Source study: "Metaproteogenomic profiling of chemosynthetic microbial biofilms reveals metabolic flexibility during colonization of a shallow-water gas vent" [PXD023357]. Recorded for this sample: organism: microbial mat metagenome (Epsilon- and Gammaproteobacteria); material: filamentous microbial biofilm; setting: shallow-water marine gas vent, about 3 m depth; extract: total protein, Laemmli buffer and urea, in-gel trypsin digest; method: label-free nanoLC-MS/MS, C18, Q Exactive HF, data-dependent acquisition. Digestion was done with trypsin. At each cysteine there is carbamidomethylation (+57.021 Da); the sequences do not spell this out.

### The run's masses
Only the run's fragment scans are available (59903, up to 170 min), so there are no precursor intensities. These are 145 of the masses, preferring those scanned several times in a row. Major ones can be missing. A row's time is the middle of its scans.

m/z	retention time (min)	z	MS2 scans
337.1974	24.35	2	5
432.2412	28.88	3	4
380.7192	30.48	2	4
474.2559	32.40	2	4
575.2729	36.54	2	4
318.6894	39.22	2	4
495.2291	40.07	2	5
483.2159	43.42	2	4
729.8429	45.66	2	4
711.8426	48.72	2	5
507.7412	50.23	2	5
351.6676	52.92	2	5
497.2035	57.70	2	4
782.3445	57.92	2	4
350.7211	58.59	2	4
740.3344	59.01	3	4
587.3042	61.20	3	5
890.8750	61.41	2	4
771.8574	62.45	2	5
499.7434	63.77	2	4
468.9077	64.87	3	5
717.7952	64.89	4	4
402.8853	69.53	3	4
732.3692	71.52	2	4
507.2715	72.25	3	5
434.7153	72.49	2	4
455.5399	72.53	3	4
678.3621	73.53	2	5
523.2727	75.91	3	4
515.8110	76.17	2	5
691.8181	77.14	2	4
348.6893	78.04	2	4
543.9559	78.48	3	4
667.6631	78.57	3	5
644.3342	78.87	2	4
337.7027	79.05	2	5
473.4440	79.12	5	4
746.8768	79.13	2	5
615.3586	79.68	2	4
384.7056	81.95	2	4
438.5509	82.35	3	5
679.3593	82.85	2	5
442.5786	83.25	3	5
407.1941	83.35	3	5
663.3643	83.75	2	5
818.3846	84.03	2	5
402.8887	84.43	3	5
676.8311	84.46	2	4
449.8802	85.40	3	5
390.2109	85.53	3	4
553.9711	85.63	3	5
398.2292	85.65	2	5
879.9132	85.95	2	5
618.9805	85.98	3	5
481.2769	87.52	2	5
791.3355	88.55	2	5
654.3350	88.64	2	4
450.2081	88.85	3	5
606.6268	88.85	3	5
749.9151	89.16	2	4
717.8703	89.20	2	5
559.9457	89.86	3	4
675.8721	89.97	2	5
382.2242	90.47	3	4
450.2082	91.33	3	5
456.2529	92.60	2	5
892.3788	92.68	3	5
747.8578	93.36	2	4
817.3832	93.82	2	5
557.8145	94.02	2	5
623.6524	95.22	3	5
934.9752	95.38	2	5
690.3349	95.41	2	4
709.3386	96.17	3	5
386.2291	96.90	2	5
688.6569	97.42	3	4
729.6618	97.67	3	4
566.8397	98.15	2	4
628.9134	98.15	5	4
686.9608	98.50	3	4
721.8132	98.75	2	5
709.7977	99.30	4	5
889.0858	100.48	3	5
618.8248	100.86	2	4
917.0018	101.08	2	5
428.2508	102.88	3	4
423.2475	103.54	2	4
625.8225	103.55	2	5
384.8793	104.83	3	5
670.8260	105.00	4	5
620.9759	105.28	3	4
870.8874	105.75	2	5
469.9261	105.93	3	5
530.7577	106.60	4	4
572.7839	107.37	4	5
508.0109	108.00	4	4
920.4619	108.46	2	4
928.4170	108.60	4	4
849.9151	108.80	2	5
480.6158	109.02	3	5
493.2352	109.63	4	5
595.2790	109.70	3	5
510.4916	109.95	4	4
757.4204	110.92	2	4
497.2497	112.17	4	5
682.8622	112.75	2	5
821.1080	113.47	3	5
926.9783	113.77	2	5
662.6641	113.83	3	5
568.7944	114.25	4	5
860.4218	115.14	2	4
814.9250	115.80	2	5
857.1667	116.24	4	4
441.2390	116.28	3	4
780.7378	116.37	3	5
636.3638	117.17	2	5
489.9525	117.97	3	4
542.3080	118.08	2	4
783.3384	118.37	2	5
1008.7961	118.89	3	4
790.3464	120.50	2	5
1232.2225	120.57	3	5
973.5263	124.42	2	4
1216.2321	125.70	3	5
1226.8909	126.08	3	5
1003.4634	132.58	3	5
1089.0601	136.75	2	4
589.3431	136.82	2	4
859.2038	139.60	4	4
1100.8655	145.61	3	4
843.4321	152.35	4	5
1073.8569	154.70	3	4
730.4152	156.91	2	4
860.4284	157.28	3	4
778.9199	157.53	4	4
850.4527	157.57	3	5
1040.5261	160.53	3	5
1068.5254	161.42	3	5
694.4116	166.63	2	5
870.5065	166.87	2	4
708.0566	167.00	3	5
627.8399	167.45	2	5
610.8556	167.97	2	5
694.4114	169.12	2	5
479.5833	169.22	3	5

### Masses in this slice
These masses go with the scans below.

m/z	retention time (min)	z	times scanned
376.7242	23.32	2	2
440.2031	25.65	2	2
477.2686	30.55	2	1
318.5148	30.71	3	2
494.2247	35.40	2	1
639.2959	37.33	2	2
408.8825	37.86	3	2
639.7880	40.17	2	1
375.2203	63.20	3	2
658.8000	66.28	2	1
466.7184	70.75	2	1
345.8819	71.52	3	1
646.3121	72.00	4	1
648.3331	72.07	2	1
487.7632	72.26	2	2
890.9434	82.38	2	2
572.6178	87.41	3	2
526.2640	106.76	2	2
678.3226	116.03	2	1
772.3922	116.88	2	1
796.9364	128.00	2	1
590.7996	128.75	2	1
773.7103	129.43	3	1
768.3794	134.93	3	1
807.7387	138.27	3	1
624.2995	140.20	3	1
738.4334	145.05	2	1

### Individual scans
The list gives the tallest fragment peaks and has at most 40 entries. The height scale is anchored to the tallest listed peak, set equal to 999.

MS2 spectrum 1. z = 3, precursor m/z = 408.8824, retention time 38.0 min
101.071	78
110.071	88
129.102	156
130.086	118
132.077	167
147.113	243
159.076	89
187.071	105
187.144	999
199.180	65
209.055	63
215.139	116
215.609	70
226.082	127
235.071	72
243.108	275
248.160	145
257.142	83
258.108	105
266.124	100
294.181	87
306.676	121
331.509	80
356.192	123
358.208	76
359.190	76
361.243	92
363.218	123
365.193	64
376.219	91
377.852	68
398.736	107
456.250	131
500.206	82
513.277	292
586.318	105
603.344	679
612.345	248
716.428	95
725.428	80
Fragment ions:
* 101.07 = immonium Q
* 110.07 = immonium H
* 129.10 = y_1-H2O
* 130.09 = y_1-NH3
* 147.11 = y_1
* 159.08 = int. AD-CO
* 187.07 = int. AD
* 226.08 = b_2-NH3
* 243.11 = b_2
* 248.16 = y_2
* 257.14 = y_4²⁺
* 258.11 = int. ADA
* 266.12 = int. HQ
* 306.68 = y_5²⁺
* 358.21 = y_3-H2O
* 359.19 = y_3-NH3
* 363.22 = y_6²⁺
* 365.19 = int. VHQ
* 376.22 = y_3
* 398.74 = y_7²⁺
* 456.25 = y_8²⁺
* 500.21 = b_5
* 513.28 = y_4
* 612.35 = y_5
* 725.43 = y_6
Candidate: NQADALVHQTK (99%)

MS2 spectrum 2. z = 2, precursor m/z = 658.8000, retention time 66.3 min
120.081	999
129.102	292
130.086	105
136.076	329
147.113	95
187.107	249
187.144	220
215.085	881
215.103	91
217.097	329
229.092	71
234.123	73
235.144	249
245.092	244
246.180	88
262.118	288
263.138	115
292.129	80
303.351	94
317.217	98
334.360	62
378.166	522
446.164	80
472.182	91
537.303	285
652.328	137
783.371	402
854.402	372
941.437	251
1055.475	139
Fragment ions:
* 120.08 = immonium F
* 129.10 = y_1-H2O
* 130.09 = y_1-NH3
* 136.08 = immonium Y
* 147.11 = y_1
* 229.09 = int. NN
* 234.12 = a_2
* 245.09 = b_2-NH3
* 246.18 = y_2
* 262.12 = b_2
* 292.13 = int. GYA
* 317.22 = y_3
* 446.16 = b_4-NH3
* 537.30 = y_5
* 652.33 = y_6
* 783.37 = y_7
* 854.40 = y_8
* 941.44 = y_9
* 1055.48 = y_10
Candidate: FNNSAMDGYAVK (99%)

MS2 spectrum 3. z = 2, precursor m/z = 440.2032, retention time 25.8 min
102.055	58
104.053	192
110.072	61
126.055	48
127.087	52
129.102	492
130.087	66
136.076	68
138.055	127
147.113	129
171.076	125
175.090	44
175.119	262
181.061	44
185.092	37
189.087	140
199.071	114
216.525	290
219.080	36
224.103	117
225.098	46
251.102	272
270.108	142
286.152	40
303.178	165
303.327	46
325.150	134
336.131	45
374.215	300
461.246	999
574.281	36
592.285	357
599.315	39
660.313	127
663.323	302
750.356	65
Fragment ions:
* 102.06 = a_1
* 104.05 = immonium M
* 175.12 = y_1
* 189.09 = a_2
* 199.07 = b_2-H2O
* 219.08 = int. MS
* 270.11 = b_3-H2O
* 286.15 = y_3-NH3
* 303.18 = y_3
* 374.22 = y_4
* 461.25 = y_5
* 574.28 = y_6-H2O
* 592.29 = y_6
* 663.32 = y_7
* 750.36 = y_8
Candidate: ESAMSAGAR (99%)

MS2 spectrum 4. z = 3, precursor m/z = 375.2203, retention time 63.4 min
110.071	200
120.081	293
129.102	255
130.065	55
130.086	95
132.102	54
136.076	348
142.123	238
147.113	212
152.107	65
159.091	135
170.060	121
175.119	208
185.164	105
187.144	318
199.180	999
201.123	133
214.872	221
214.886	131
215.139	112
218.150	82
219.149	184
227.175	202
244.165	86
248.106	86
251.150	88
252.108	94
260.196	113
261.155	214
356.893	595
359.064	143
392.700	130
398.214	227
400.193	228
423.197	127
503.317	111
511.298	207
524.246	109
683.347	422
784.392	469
Fragment ions:
* 110.07 = immonium H
* 129.10 = y_1-H2O
* 130.09 = y_1-NH3
* 147.11 = y_1
* 187.14 = int. LT-CO
* 199.18 = a_2
* 215.14 = int. LT
* 227.18 = b_2
* 251.15 = int. LH
* 252.11 = int. HN
* 261.16 = y_2
* 392.70 = y_7²⁺
* 398.21 = y_3
* 423.20 = int. GDLH
* 511.30 = y_4
* 683.35 = y_6
* 784.39 = y_7
Candidate: LILTGDLHNK (99%)

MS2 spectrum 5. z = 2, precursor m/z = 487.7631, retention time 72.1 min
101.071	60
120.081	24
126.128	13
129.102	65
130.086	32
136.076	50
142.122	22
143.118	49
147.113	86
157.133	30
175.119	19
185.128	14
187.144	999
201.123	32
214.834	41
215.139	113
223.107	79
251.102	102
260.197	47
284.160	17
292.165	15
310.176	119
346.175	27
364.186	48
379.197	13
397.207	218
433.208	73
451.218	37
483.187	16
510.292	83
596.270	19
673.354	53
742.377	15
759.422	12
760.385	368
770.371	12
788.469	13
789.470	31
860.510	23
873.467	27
Fragment ions:
* 129.10 = y_1-H2O
* 130.09 = y_1-NH3
* 136.08 = immonium Y
* 147.11 = y_1
* 187.14 = a_2
* 201.12 = int. LS
* 215.14 = b_2
* 223.11 = int. SY-CO
* 251.10 = int. SY
* 284.16 = b_3-H2O
* 292.17 = y_2-H2O
* 310.18 = y_2
* 346.18 = int. LSY-H2O
* 364.19 = int. LSY
* 379.20 = y_3-H2O
* 397.21 = y_3
* 451.22 = int. SYIS
* 510.29 = y_4
* 673.35 = y_5
* 742.38 = y_6-H2O
* 760.39 = y_6
* 873.47 = y_7
Candidate: TLSYISYK (99%)

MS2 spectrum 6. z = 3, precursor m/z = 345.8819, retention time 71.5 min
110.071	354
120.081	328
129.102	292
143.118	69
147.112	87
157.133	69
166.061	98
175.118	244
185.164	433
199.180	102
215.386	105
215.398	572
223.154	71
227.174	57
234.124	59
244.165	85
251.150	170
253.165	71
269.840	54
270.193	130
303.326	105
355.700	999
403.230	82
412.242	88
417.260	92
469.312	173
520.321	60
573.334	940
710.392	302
Fragment ions:
* 110.07 = immonium H
* 175.12 = y_1
* 185.16 = a_2
* 223.15 = int. IH-CO
* 251.15 = int. IH
* 355.70 = y_6²⁺
* 403.23 = y_3
* 412.24 = y_7²⁺
* 520.32 = b_5
* 573.33 = y_5
* 710.39 = y_6
Candidate: LVIHGLVER (90%)

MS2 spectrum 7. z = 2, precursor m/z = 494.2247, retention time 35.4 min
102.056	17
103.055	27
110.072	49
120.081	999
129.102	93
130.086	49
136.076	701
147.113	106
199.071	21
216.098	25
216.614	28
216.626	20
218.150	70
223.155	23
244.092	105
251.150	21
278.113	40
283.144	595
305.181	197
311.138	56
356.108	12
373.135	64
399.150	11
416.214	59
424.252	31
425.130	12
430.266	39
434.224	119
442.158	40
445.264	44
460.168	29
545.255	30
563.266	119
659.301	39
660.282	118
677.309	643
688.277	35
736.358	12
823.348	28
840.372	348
Fragment ions:
* 102.06 = immonium E
* 120.08 = immonium F
* 129.10 = y_1-H2O
* 130.09 = y_1-NH3
* 136.08 = immonium Y
* 147.11 = y_1
* 216.10 = int. NE-CO
* 218.15 = y_2
* 244.09 = int. NE
* 278.11 = int. YN
* 283.14 = a_2
* 305.18 = y_3
* 311.14 = b_2
* 373.14 = int. NEE
* 416.21 = y_4-H2O
* 434.22 = y_4
* 460.17 = int. NEES
* 545.26 = y_5-H2O
* 563.27 = y_5
* 659.30 = y_6-H2O
* 660.28 = y_6-NH3
* 677.31 = y_6
* 823.35 = y_7-NH3
* 840.37 = y_7
Candidate: FYNEESAK (99%)

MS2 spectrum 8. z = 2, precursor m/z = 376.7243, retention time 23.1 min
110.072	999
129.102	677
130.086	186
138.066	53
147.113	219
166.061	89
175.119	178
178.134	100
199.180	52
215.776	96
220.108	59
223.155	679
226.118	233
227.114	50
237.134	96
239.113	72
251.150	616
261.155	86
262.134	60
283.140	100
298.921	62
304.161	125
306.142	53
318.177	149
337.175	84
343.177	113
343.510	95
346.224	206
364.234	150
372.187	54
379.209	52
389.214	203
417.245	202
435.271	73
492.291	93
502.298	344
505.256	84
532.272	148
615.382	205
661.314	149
Fragment ions:
* 110.07 = immonium H
* 129.10 = y_1-H2O
* 130.09 = y_1-NH3
* 147.11 = y_1
* 223.16 = a_2
* 251.15 = b_2
* 261.16 = y_2
* 318.18 = y_3
* 346.22 = b_3-H2O
* 364.23 = b_3
* 372.19 = y_4-NH3
* 389.21 = y_4
* 435.27 = b_4
* 492.29 = b_5
* 502.30 = y_5
* 615.38 = y_6
Candidate: HLIAGNK (99%)

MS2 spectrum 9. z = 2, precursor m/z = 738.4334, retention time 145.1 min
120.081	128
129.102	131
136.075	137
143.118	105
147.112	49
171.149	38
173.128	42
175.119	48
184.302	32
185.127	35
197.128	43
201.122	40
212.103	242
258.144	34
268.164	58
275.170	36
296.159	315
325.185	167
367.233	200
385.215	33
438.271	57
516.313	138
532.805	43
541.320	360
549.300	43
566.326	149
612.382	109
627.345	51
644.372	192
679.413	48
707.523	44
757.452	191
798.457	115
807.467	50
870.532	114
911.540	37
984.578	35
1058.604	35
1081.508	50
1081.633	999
Fragment ions:
* 129.10 = y_1-H2O
* 147.11 = y_1
* 185.13 = int. IA
* 197.13 = a_2
* 212.10 = int. PN
* 258.14 = y_2-NH3
* 268.16 = a_3
* 275.17 = y_2
* 296.16 = b_3
* 325.19 = int. PNL
* 385.22 = y_3-H2O
* 438.27 = int. PNLL
* 516.31 = y_4
* 532.81 = y_9-NH3²⁺
* 541.32 = y_9²⁺
* 566.33 = int. PNLLQ
* 627.35 = y_5-NH3
* 644.37 = y_5
* 679.41 = int. PNLLQL
* 757.45 = y_6
* 870.53 = y_7
* 984.58 = y_8
* 1081.63 = y_9
Candidate: (pyro)-QIAVPNLLQLQQK (99%)

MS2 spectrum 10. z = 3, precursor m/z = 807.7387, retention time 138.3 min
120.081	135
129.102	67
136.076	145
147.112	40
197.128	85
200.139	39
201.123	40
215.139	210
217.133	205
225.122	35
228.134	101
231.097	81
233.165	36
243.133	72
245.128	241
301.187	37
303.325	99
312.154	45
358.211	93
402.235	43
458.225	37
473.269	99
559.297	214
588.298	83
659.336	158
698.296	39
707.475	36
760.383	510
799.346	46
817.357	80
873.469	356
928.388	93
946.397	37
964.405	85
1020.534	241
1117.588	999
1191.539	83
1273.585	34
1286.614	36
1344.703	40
Fragment ions:
* 120.08 = immonium F
* 129.10 = y_1-H2O
* 147.11 = y_1
* 201.12 = int. LS
* 215.14 = a_2
* 217.13 = int. PF-CO
* 225.12 = b_2-H2O
* 228.13 = y_5-H2O²⁺
* 231.10 = int. TE
* 243.13 = b_2
* 245.13 = int. PF
* 301.19 = y_3
* 312.15 = b_3-H2O
* 358.21 = int. LPF
* 402.24 = y_4
* 458.23 = int. TEIN
* 473.27 = y_5
* 559.30 = y_11²⁺
* 588.30 = y_6
* 659.34 = y_7
* 760.38 = y_8
* 817.36 = b_8-H2O
* 873.47 = y_9
* 946.40 = b_9-H2O
* 964.41 = b_9
* 1020.53 = y_10
* 1117.59 = y_11
* 1191.54 = b_11
* 1286.61 = b_12-H2O
* 1344.70 = y_13
Candidate: ELSSSTETEINLPFITADATGPK (99%)

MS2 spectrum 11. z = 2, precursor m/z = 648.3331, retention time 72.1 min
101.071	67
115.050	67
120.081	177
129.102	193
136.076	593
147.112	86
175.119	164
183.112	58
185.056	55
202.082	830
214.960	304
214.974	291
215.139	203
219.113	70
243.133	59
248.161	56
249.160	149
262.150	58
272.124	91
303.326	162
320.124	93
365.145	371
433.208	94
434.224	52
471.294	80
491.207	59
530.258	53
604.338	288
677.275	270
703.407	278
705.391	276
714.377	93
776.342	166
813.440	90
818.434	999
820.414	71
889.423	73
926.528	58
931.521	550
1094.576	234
Fragment ions:
* 101.07 = immonium Q
* 136.08 = immonium Y
* 175.12 = y_1
* 185.06 = b_2-NH3
* 202.08 = b_2
* 365.15 = b_3
* 604.34 = y_5
* 703.41 = y_6
* 818.43 = y_7
* 931.52 = y_8
* 1094.58 = y_9
Candidate: SNYIDVQTTVR (99%)

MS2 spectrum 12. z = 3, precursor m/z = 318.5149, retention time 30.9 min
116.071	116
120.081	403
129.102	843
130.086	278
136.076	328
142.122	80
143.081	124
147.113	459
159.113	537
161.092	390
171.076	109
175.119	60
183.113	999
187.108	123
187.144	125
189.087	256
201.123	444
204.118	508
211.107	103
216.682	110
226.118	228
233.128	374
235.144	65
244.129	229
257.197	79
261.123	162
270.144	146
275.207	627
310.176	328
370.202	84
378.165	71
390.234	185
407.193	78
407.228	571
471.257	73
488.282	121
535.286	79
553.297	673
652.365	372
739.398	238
Fragment ions:
* 129.10 = y_1-H2O
* 130.09 = y_1-NH3
* 136.08 = immonium Y
* 147.11 = y_1
* 187.11 = y_3-NH3²⁺
* 187.14 = a_2
* 257.20 = y_2-H2O
* 275.21 = y_2
* 370.20 = y_6²⁺
* 378.17 = int. VYD
* 390.23 = y_3
* 407.19 = int. YDK
* 535.29 = y_4-H2O
* 553.30 = y_4
* 652.37 = y_5
* 739.40 = y_6
Candidate: ITSVYDKK (99%)

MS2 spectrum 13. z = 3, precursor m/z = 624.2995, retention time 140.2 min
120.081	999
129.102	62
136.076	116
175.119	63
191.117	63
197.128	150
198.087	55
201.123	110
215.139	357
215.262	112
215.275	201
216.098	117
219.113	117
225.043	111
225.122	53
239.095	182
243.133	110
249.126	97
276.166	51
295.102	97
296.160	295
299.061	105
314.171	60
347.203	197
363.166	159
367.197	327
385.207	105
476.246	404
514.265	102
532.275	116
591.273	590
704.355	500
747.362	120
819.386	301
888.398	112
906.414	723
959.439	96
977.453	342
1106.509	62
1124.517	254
Fragment ions:
* 120.08 = immonium F
* 175.12 = y_1
* 191.12 = int. AF-CO
* 198.09 = int. SQ-H2O
* 215.14 = a_2
* 216.10 = int. SQ
* 219.11 = int. AF
* 225.12 = b_2-H2O
* 243.13 = b_2
* 276.17 = y_2
* 296.16 = b_3-H2O
* 314.17 = b_3
* 347.20 = y_3
* 363.17 = int. FSQ
* 367.20 = b_4-H2O
* 385.21 = b_4
* 476.25 = y_4
* 514.27 = b_5-H2O
* 532.28 = b_5
* 591.27 = y_5
* 704.36 = y_6
* 747.36 = b_7
* 819.39 = y_7
* 888.40 = y_8-H2O
* 906.41 = y_8
* 959.44 = y_9-H2O
* 977.45 = y_9
* 1106.51 = y_10-H2O
* 1124.52 = y_10
Candidate: ELAAFSQFASDLDEATR (99%)

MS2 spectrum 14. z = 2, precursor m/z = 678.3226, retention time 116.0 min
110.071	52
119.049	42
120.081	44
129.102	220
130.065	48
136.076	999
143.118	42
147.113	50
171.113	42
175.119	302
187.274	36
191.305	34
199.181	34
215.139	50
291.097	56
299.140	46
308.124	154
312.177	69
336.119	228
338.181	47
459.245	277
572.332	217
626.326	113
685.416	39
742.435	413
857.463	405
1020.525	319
Fragment ions:
* 110.07 = immonium H
* 120.08 = immonium F
* 136.08 = immonium Y
* 143.12 = int. GL-CO
* 171.11 = int. GL
* 175.12 = y_1
* 308.12 = a_3
* 312.18 = y_2
* 336.12 = b_3
* 459.25 = y_3
* 572.33 = y_4
* 685.42 = y_5
* 742.44 = y_6
* 857.46 = y_7
* 1020.53 = y_8
Candidate: DGYYDGLIFHR (99%)

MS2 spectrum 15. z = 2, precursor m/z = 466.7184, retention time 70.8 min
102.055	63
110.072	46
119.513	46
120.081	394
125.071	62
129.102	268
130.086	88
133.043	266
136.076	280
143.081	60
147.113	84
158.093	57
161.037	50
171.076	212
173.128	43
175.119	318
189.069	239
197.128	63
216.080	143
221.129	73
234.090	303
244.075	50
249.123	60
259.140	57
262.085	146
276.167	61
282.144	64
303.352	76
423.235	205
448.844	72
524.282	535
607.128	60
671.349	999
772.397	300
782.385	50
Fragment ions:
* 120.08 = immonium F
* 133.04 = a_1
* 158.09 = y_1-NH3
* 175.12 = y_1
* 221.13 = int. TF-CO
* 234.09 = a_2
* 244.08 = b_2-H2O
* 249.12 = int. TF
* 259.14 = y_2-NH3
* 262.09 = b_2
* 276.17 = y_2
* 423.24 = y_3
* 524.28 = y_4
* 671.35 = y_5
* 772.40 = y_6
Candidate: CTFTFTR (99%)

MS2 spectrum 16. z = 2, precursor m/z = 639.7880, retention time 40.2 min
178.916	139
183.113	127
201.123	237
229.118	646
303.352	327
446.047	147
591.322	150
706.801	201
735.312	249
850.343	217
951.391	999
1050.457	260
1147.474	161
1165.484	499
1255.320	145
Fragment ions:
* 201.12 = a_2
* 229.12 = b_2
* 735.31 = y_6
* 850.34 = y_7
* 951.39 = y_8
* 1050.46 = y_9
* 1147.47 = y_10-H2O
* 1165.48 = y_10
Candidate: IDVTN(deam)NTDEEK (90%); alternatively IDVTNN(deam)TDEEK (5%)

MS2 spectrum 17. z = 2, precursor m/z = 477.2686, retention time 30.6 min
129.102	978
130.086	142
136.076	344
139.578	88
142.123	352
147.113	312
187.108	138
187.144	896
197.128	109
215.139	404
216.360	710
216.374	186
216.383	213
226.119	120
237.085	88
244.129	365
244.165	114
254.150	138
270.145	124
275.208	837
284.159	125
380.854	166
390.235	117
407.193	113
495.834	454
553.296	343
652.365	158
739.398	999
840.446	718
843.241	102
The same neutral mass as scan 12, in a different charge state and at about the same time. The peaks in common include scan 12's y_1, y_2, y_3, y_4, y_5 and y_6.
Fragment ions:
* 129.10 = y_1-H2O
* 130.09 = y_1-NH3
* 136.08 = immonium Y
* 147.11 = y_1
* 187.11 = int. SV
* 187.14 = a_2
* 197.13 = b_2-H2O
* 215.14 = b_2
* 244.13 = int. DK
* 275.21 = y_2
* 284.16 = b_3-H2O
* 390.24 = y_3
* 407.19 = int. YDK
* 553.30 = y_4
* 652.37 = y_5
* 739.40 = y_6
* 840.45 = y_7
Candidate: ITSVYDKK (99%)

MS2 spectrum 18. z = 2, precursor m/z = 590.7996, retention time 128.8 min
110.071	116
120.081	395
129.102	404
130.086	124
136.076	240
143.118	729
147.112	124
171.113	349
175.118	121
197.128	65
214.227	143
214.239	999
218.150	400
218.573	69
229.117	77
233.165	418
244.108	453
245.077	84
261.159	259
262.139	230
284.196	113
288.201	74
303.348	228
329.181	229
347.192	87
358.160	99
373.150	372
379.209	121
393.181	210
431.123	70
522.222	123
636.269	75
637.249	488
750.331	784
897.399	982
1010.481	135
Fragment ions:
* 120.08 = immonium F
* 129.10 = y_1-H2O
* 130.09 = y_1-NH3
* 143.12 = a_2
* 147.11 = y_1
* 171.11 = b_2
* 229.12 = int. ID
* 233.17 = int. IF-CO
* 245.08 = int. DE
* 261.16 = int. IF
* 262.14 = y_2
* 284.20 = b_3
* 358.16 = int. IDE
* 393.18 = y_3
* 522.22 = y_4
* 637.25 = y_5
* 750.33 = y_6
* 897.40 = y_7
* 1010.48 = y_8
Candidate: GIIFIDEMDK (99%)

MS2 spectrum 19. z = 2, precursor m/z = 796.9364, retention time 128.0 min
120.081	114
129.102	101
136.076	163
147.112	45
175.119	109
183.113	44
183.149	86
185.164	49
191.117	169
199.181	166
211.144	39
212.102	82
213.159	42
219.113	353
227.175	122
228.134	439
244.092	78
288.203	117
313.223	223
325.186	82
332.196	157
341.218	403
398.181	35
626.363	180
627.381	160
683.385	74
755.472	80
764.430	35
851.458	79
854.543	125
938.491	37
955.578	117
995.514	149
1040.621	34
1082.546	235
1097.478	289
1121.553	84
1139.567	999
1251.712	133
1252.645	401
Fragment ions:
* 120.08 = immonium F
* 175.12 = y_1
* 185.16 = int. VI-CO
* 199.18 = int. II-CO
* 213.16 = int. VI
* 227.18 = int. II
* 228.13 = b_3
* 288.20 = y_2
* 313.22 = a_4
* 341.22 = b_4
* 764.43 = y_6
* 851.46 = y_7
* 938.49 = y_8
* 995.51 = y_9
* 1082.55 = y_10
* 1121.55 = y_11-H2O
* 1139.57 = y_11
* 1252.65 = y_12
Candidate: AGVIIGSGSSSFEIIR (99%)

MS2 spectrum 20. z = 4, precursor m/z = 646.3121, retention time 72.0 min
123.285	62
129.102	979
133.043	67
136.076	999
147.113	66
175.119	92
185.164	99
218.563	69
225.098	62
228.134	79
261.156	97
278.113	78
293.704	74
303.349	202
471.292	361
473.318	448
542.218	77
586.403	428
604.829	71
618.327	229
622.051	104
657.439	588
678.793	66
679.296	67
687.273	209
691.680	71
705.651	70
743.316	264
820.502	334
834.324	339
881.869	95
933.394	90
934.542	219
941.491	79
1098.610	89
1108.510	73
Fragment ions:
* 133.04 = immonium C(cam)
* 136.08 = immonium Y
* 175.12 = y_1
* 278.11 = int. YN
* 293.70 = y_5²⁺
* 473.32 = y_4
* 586.40 = y_5
* 604.83 = y_10-H2O²⁺
* 657.44 = y_6
* 678.79 = b_13²⁺
* 679.30 = b_13²⁺+i
* 743.32 = b_14²⁺
* 820.50 = y_7
* 881.87 = b_16²⁺
* 934.54 = y_8
Candidate: VKIEGHCDASGSDEYNYALGLKR (90%)

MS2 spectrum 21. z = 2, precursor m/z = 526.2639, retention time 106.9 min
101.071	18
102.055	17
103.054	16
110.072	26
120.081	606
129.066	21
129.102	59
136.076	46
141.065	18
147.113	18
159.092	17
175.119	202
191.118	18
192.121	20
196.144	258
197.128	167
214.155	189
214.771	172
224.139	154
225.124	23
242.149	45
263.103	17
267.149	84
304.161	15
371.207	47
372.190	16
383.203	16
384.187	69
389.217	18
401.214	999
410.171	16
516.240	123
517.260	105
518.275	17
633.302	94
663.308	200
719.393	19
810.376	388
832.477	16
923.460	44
Fragment ions:
* 101.07 = a_1
* 102.06 = immonium E
* 120.08 = immonium F
* 175.12 = y_1
* 214.16 = a_2
* 224.14 = b_2-H2O
* 225.12 = b_2-NH3
* 242.15 = b_2
* 263.10 = int. FD
* 304.16 = y_2
* 371.21 = b_3-H2O
* 372.19 = b_3-NH3
* 383.20 = y_3-H2O
* 384.19 = y_3-NH3
* 389.22 = b_3
* 401.21 = y_3
* 410.17 = int. FFD
* 516.24 = y_4
* 517.26 = precursor-H2O²⁺
* 518.28 = b_4-H2O
* 633.30 = b_5-H2O
* 663.31 = y_5
* 810.38 = y_6
* 923.46 = y_7
Candidate: QLFFDPER (99%)

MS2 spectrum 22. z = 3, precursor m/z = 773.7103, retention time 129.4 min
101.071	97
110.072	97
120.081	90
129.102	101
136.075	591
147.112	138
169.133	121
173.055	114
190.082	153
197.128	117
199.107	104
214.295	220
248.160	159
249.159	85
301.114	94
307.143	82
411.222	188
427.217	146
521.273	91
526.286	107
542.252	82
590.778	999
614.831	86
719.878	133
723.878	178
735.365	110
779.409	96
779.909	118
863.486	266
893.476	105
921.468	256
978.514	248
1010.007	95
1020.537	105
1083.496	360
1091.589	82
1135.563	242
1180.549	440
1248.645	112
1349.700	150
Fragment ions:
* 101.07 = immonium Q
* 110.07 = immonium H
* 129.10 = y_1-H2O
* 136.08 = immonium Y
* 147.11 = y_1
* 173.06 = b_2
* 248.16 = y_2
* 301.11 = b_3
* 411.22 = y_3
* 614.83 = y_10²⁺
* 735.37 = y_19³⁺
* 779.41 = y_13²⁺
* 779.91 = y_13²⁺+i
* 863.49 = y_7
* 978.51 = y_8
* 1010.01 = y_17²⁺
* 1091.59 = y_9
Candidate: DGQSM(ox)NLDLTHLDPEIIYTK (99%)

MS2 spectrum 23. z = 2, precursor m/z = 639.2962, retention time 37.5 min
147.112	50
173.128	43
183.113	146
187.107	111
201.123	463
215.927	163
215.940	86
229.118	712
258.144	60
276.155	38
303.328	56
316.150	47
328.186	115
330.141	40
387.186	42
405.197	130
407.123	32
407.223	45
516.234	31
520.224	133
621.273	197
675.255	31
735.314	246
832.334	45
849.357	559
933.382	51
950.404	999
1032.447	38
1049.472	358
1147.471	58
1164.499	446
Compared with scan 16, this peptide measures about 0.98 Da lighter. Recurring here: that scan's b_2 and y_6. Shifted by that mass: that scan's y_7 to 849.36, y_8 to 950.40, y_9 to 1049.47, y_10 to 1164.50.
Fragment ions:
* 147.11 = y_1
* 201.12 = a_2
* 229.12 = b_2
* 258.14 = y_2-H2O
* 276.16 = y_2
* 316.15 = int. DVT
* 328.19 = b_3
* 330.14 = int. TNN
* 387.19 = y_3-H2O
* 405.20 = y_3
* 516.23 = y_9-H2O²⁺
* 520.22 = y_4
* 621.27 = y_5
* 735.31 = y_6
* 832.33 = y_7-NH3
* 849.36 = y_7
* 933.38 = y_8-NH3
* 950.40 = y_8
* 1032.45 = y_9-NH3
* 1049.47 = y_9
* 1147.47 = y_10-NH3
* 1164.50 = y_10
Candidate: IDVTNNTDEEK (99%)

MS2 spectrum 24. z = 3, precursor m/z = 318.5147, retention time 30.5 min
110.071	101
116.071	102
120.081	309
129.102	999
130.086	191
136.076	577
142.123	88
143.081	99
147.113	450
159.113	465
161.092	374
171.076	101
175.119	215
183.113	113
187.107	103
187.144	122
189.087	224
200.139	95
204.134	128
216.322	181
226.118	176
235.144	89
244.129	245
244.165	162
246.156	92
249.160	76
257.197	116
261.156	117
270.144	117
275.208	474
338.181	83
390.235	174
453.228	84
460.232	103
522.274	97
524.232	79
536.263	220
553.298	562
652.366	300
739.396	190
Same neutral mass as scan 17, in a different charge state and at about the same time. Recurring here: that scan's y_1, y_2, y_3, y_4, y_5 and y_6.
Fragment ions:
* 129.10 = y_1-H2O
* 130.09 = y_1-NH3
* 136.08 = immonium Y
* 147.11 = y_1
* 187.11 = y_3-NH3²⁺
* 187.14 = a_2
* 257.20 = y_2-H2O
* 275.21 = y_2
* 390.24 = y_3
* 553.30 = y_4
* 652.37 = y_5
* 739.40 = y_6
Candidate: ITSVYDKK (99%)

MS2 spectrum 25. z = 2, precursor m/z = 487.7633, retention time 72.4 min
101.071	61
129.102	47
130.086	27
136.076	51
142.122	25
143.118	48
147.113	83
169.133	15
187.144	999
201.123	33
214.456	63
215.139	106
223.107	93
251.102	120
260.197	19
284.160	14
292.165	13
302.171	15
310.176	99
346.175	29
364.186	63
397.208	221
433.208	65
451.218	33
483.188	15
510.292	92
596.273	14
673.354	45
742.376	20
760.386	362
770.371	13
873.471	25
The same precursor as scan 5 and at about the same time. Shared peaks include that scan's b_2, y_1, y_2, y_3, y_4, y_5, y_6 and y_7.
Fragment ions:
* 129.10 = y_1-H2O
* 130.09 = y_1-NH3
* 136.08 = immonium Y
* 147.11 = y_1
* 187.14 = a_2
* 201.12 = int. LS
* 215.14 = b_2
* 223.11 = int. SY-CO
* 251.10 = int. SY
* 284.16 = b_3-H2O
* 292.17 = y_2-H2O
* 302.17 = b_3
* 310.18 = y_2
* 346.18 = int. LSY-H2O
* 364.19 = int. LSY
* 397.21 = y_3
* 451.22 = int. SYIS
* 510.29 = y_4
* 673.35 = y_5
* 742.38 = y_6-H2O
* 760.39 = y_6
* 873.47 = y_7
Candidate: TLSYISYK (99%)

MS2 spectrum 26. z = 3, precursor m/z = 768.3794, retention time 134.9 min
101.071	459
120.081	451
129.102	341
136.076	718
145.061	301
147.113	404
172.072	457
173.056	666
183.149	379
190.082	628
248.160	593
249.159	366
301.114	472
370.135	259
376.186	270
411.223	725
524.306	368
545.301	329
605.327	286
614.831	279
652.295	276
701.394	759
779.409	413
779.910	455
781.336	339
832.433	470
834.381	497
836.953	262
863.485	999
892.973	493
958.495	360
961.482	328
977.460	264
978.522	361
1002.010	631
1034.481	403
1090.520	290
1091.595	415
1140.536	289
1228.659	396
Compared with scan 22, the neutral mass is about 15.99 Da lighter. Recurring here: scan 22's y_1, y_2, y_3, y_7, y_8, y_9, y_10²⁺ and y_13²⁺. Shifted by that mass, divided by the ion's charge: that scan's y_17²⁺ to 1002.01.
Fragment ions:
* 101.07 = immonium Q
* 129.10 = y_1-H2O
* 136.08 = immonium Y
* 145.06 = a_2
* 147.11 = y_1
* 173.06 = b_2
* 248.16 = y_2
* 301.11 = b_3
* 370.14 = b_4-H2O
* 411.22 = y_3
* 524.31 = y_4
* 614.83 = y_10²⁺
* 779.41 = y_13²⁺
* 779.91 = y_13²⁺+i
* 863.49 = y_7
* 892.97 = y_15²⁺
* 958.50 = y_16²⁺
* 961.48 = y_8-NH3
* 978.52 = y_8
* 1002.01 = y_17²⁺
* 1091.60 = y_9
* 1228.66 = y_10
Candidate: DGQSMNLDLTHLDPEIIYTK (99%)

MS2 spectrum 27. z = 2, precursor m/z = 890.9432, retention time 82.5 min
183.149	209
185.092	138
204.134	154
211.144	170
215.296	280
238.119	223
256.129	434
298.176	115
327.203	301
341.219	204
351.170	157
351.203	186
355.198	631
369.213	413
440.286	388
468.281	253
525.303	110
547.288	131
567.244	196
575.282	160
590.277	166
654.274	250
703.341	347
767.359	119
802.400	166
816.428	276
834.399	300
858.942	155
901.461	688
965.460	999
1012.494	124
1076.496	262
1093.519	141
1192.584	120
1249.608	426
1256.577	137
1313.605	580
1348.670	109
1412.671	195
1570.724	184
Fragment ions: no assignments
Candidate: not identified

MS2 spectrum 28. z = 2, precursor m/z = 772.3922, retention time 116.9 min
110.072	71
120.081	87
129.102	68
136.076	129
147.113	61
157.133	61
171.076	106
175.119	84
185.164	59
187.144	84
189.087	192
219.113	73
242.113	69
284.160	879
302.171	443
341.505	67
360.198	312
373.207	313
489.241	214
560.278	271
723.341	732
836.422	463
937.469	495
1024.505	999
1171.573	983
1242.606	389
Fragment ions:
* 120.08 = immonium F
* 136.08 = immonium Y
* 171.08 = b_2-H2O
* 175.12 = y_1
* 189.09 = b_2
* 219.11 = int. AF
* 284.16 = b_3-H2O
* 302.17 = b_3
* 360.20 = y_3
* 373.21 = b_4
* 489.24 = y_4
* 560.28 = y_5
* 723.34 = y_6
* 836.42 = y_7
* 937.47 = y_8
* 1024.51 = y_9
* 1171.57 = y_10
* 1242.61 = y_11
Candidate: STLAFSTLYAEGQR (99%)

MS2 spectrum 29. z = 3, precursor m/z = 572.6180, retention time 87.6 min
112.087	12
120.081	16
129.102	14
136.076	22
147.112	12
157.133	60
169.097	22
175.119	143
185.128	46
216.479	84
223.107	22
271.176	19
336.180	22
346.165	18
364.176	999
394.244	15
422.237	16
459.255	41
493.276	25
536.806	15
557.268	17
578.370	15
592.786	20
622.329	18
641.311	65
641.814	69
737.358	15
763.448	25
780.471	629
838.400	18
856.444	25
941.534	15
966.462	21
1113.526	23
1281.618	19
Fragment ions:
* 112.09 = immonium R-NH3
* 120.08 = immonium F
* 136.08 = immonium Y
* 157.13 = a_2
* 175.12 = y_1
* 185.13 = b_2
* 557.27 = y_9²⁺
* 592.79 = y_10²⁺
* 622.33 = y_5
* 641.31 = y_11²⁺
* 641.81 = y_11²⁺+i
* 737.36 = y_6
* 838.40 = y_7
* 966.46 = y_8
* 1113.53 = y_9
* 1281.62 = y_11
Candidate: LASYPAFQTDGKFDR (99%)

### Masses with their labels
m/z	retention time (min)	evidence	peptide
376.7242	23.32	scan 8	HLIAGNK
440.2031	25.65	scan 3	ESAMSAGAR
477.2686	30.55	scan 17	ITSVYDKK
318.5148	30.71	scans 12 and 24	ITSVYDKK
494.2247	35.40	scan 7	FYNEESAK
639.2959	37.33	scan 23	IDVTNNTDEEK
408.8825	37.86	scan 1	NQADALVHQTK
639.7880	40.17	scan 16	IDVTN(deam)NTDEEK (site uncertain)
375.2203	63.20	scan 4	LILTGDLHNK
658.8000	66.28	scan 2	FNNSAMDGYAVK
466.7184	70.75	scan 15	CTFTFTR
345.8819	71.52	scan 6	LVIHGLVER
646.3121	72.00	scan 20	VKIEGHCDASGSDEYNYALGLKR
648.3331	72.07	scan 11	SNYIDVQTTVR
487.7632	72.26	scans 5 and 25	TLSYISYK
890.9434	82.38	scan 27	no label
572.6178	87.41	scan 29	LASYPAFQTDGKFDR
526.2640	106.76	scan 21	QLFFDPER
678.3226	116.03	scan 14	DGYYDGLIFHR
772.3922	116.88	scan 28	STLAFSTLYAEGQR
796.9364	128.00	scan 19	AGVIIGSGSSSFEIIR
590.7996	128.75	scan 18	GIIFIDEMDK
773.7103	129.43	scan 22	DGQSM(ox)NLDLTHLDPEIIYTK
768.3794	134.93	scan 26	DGQSMNLDLTHLDPEIIYTK
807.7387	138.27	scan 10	ELSSSTETEINLPFITADATGPK
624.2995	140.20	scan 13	ELAAFSQFASDLDEATR
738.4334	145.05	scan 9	(pyro)-QIAVPNLLQLQQK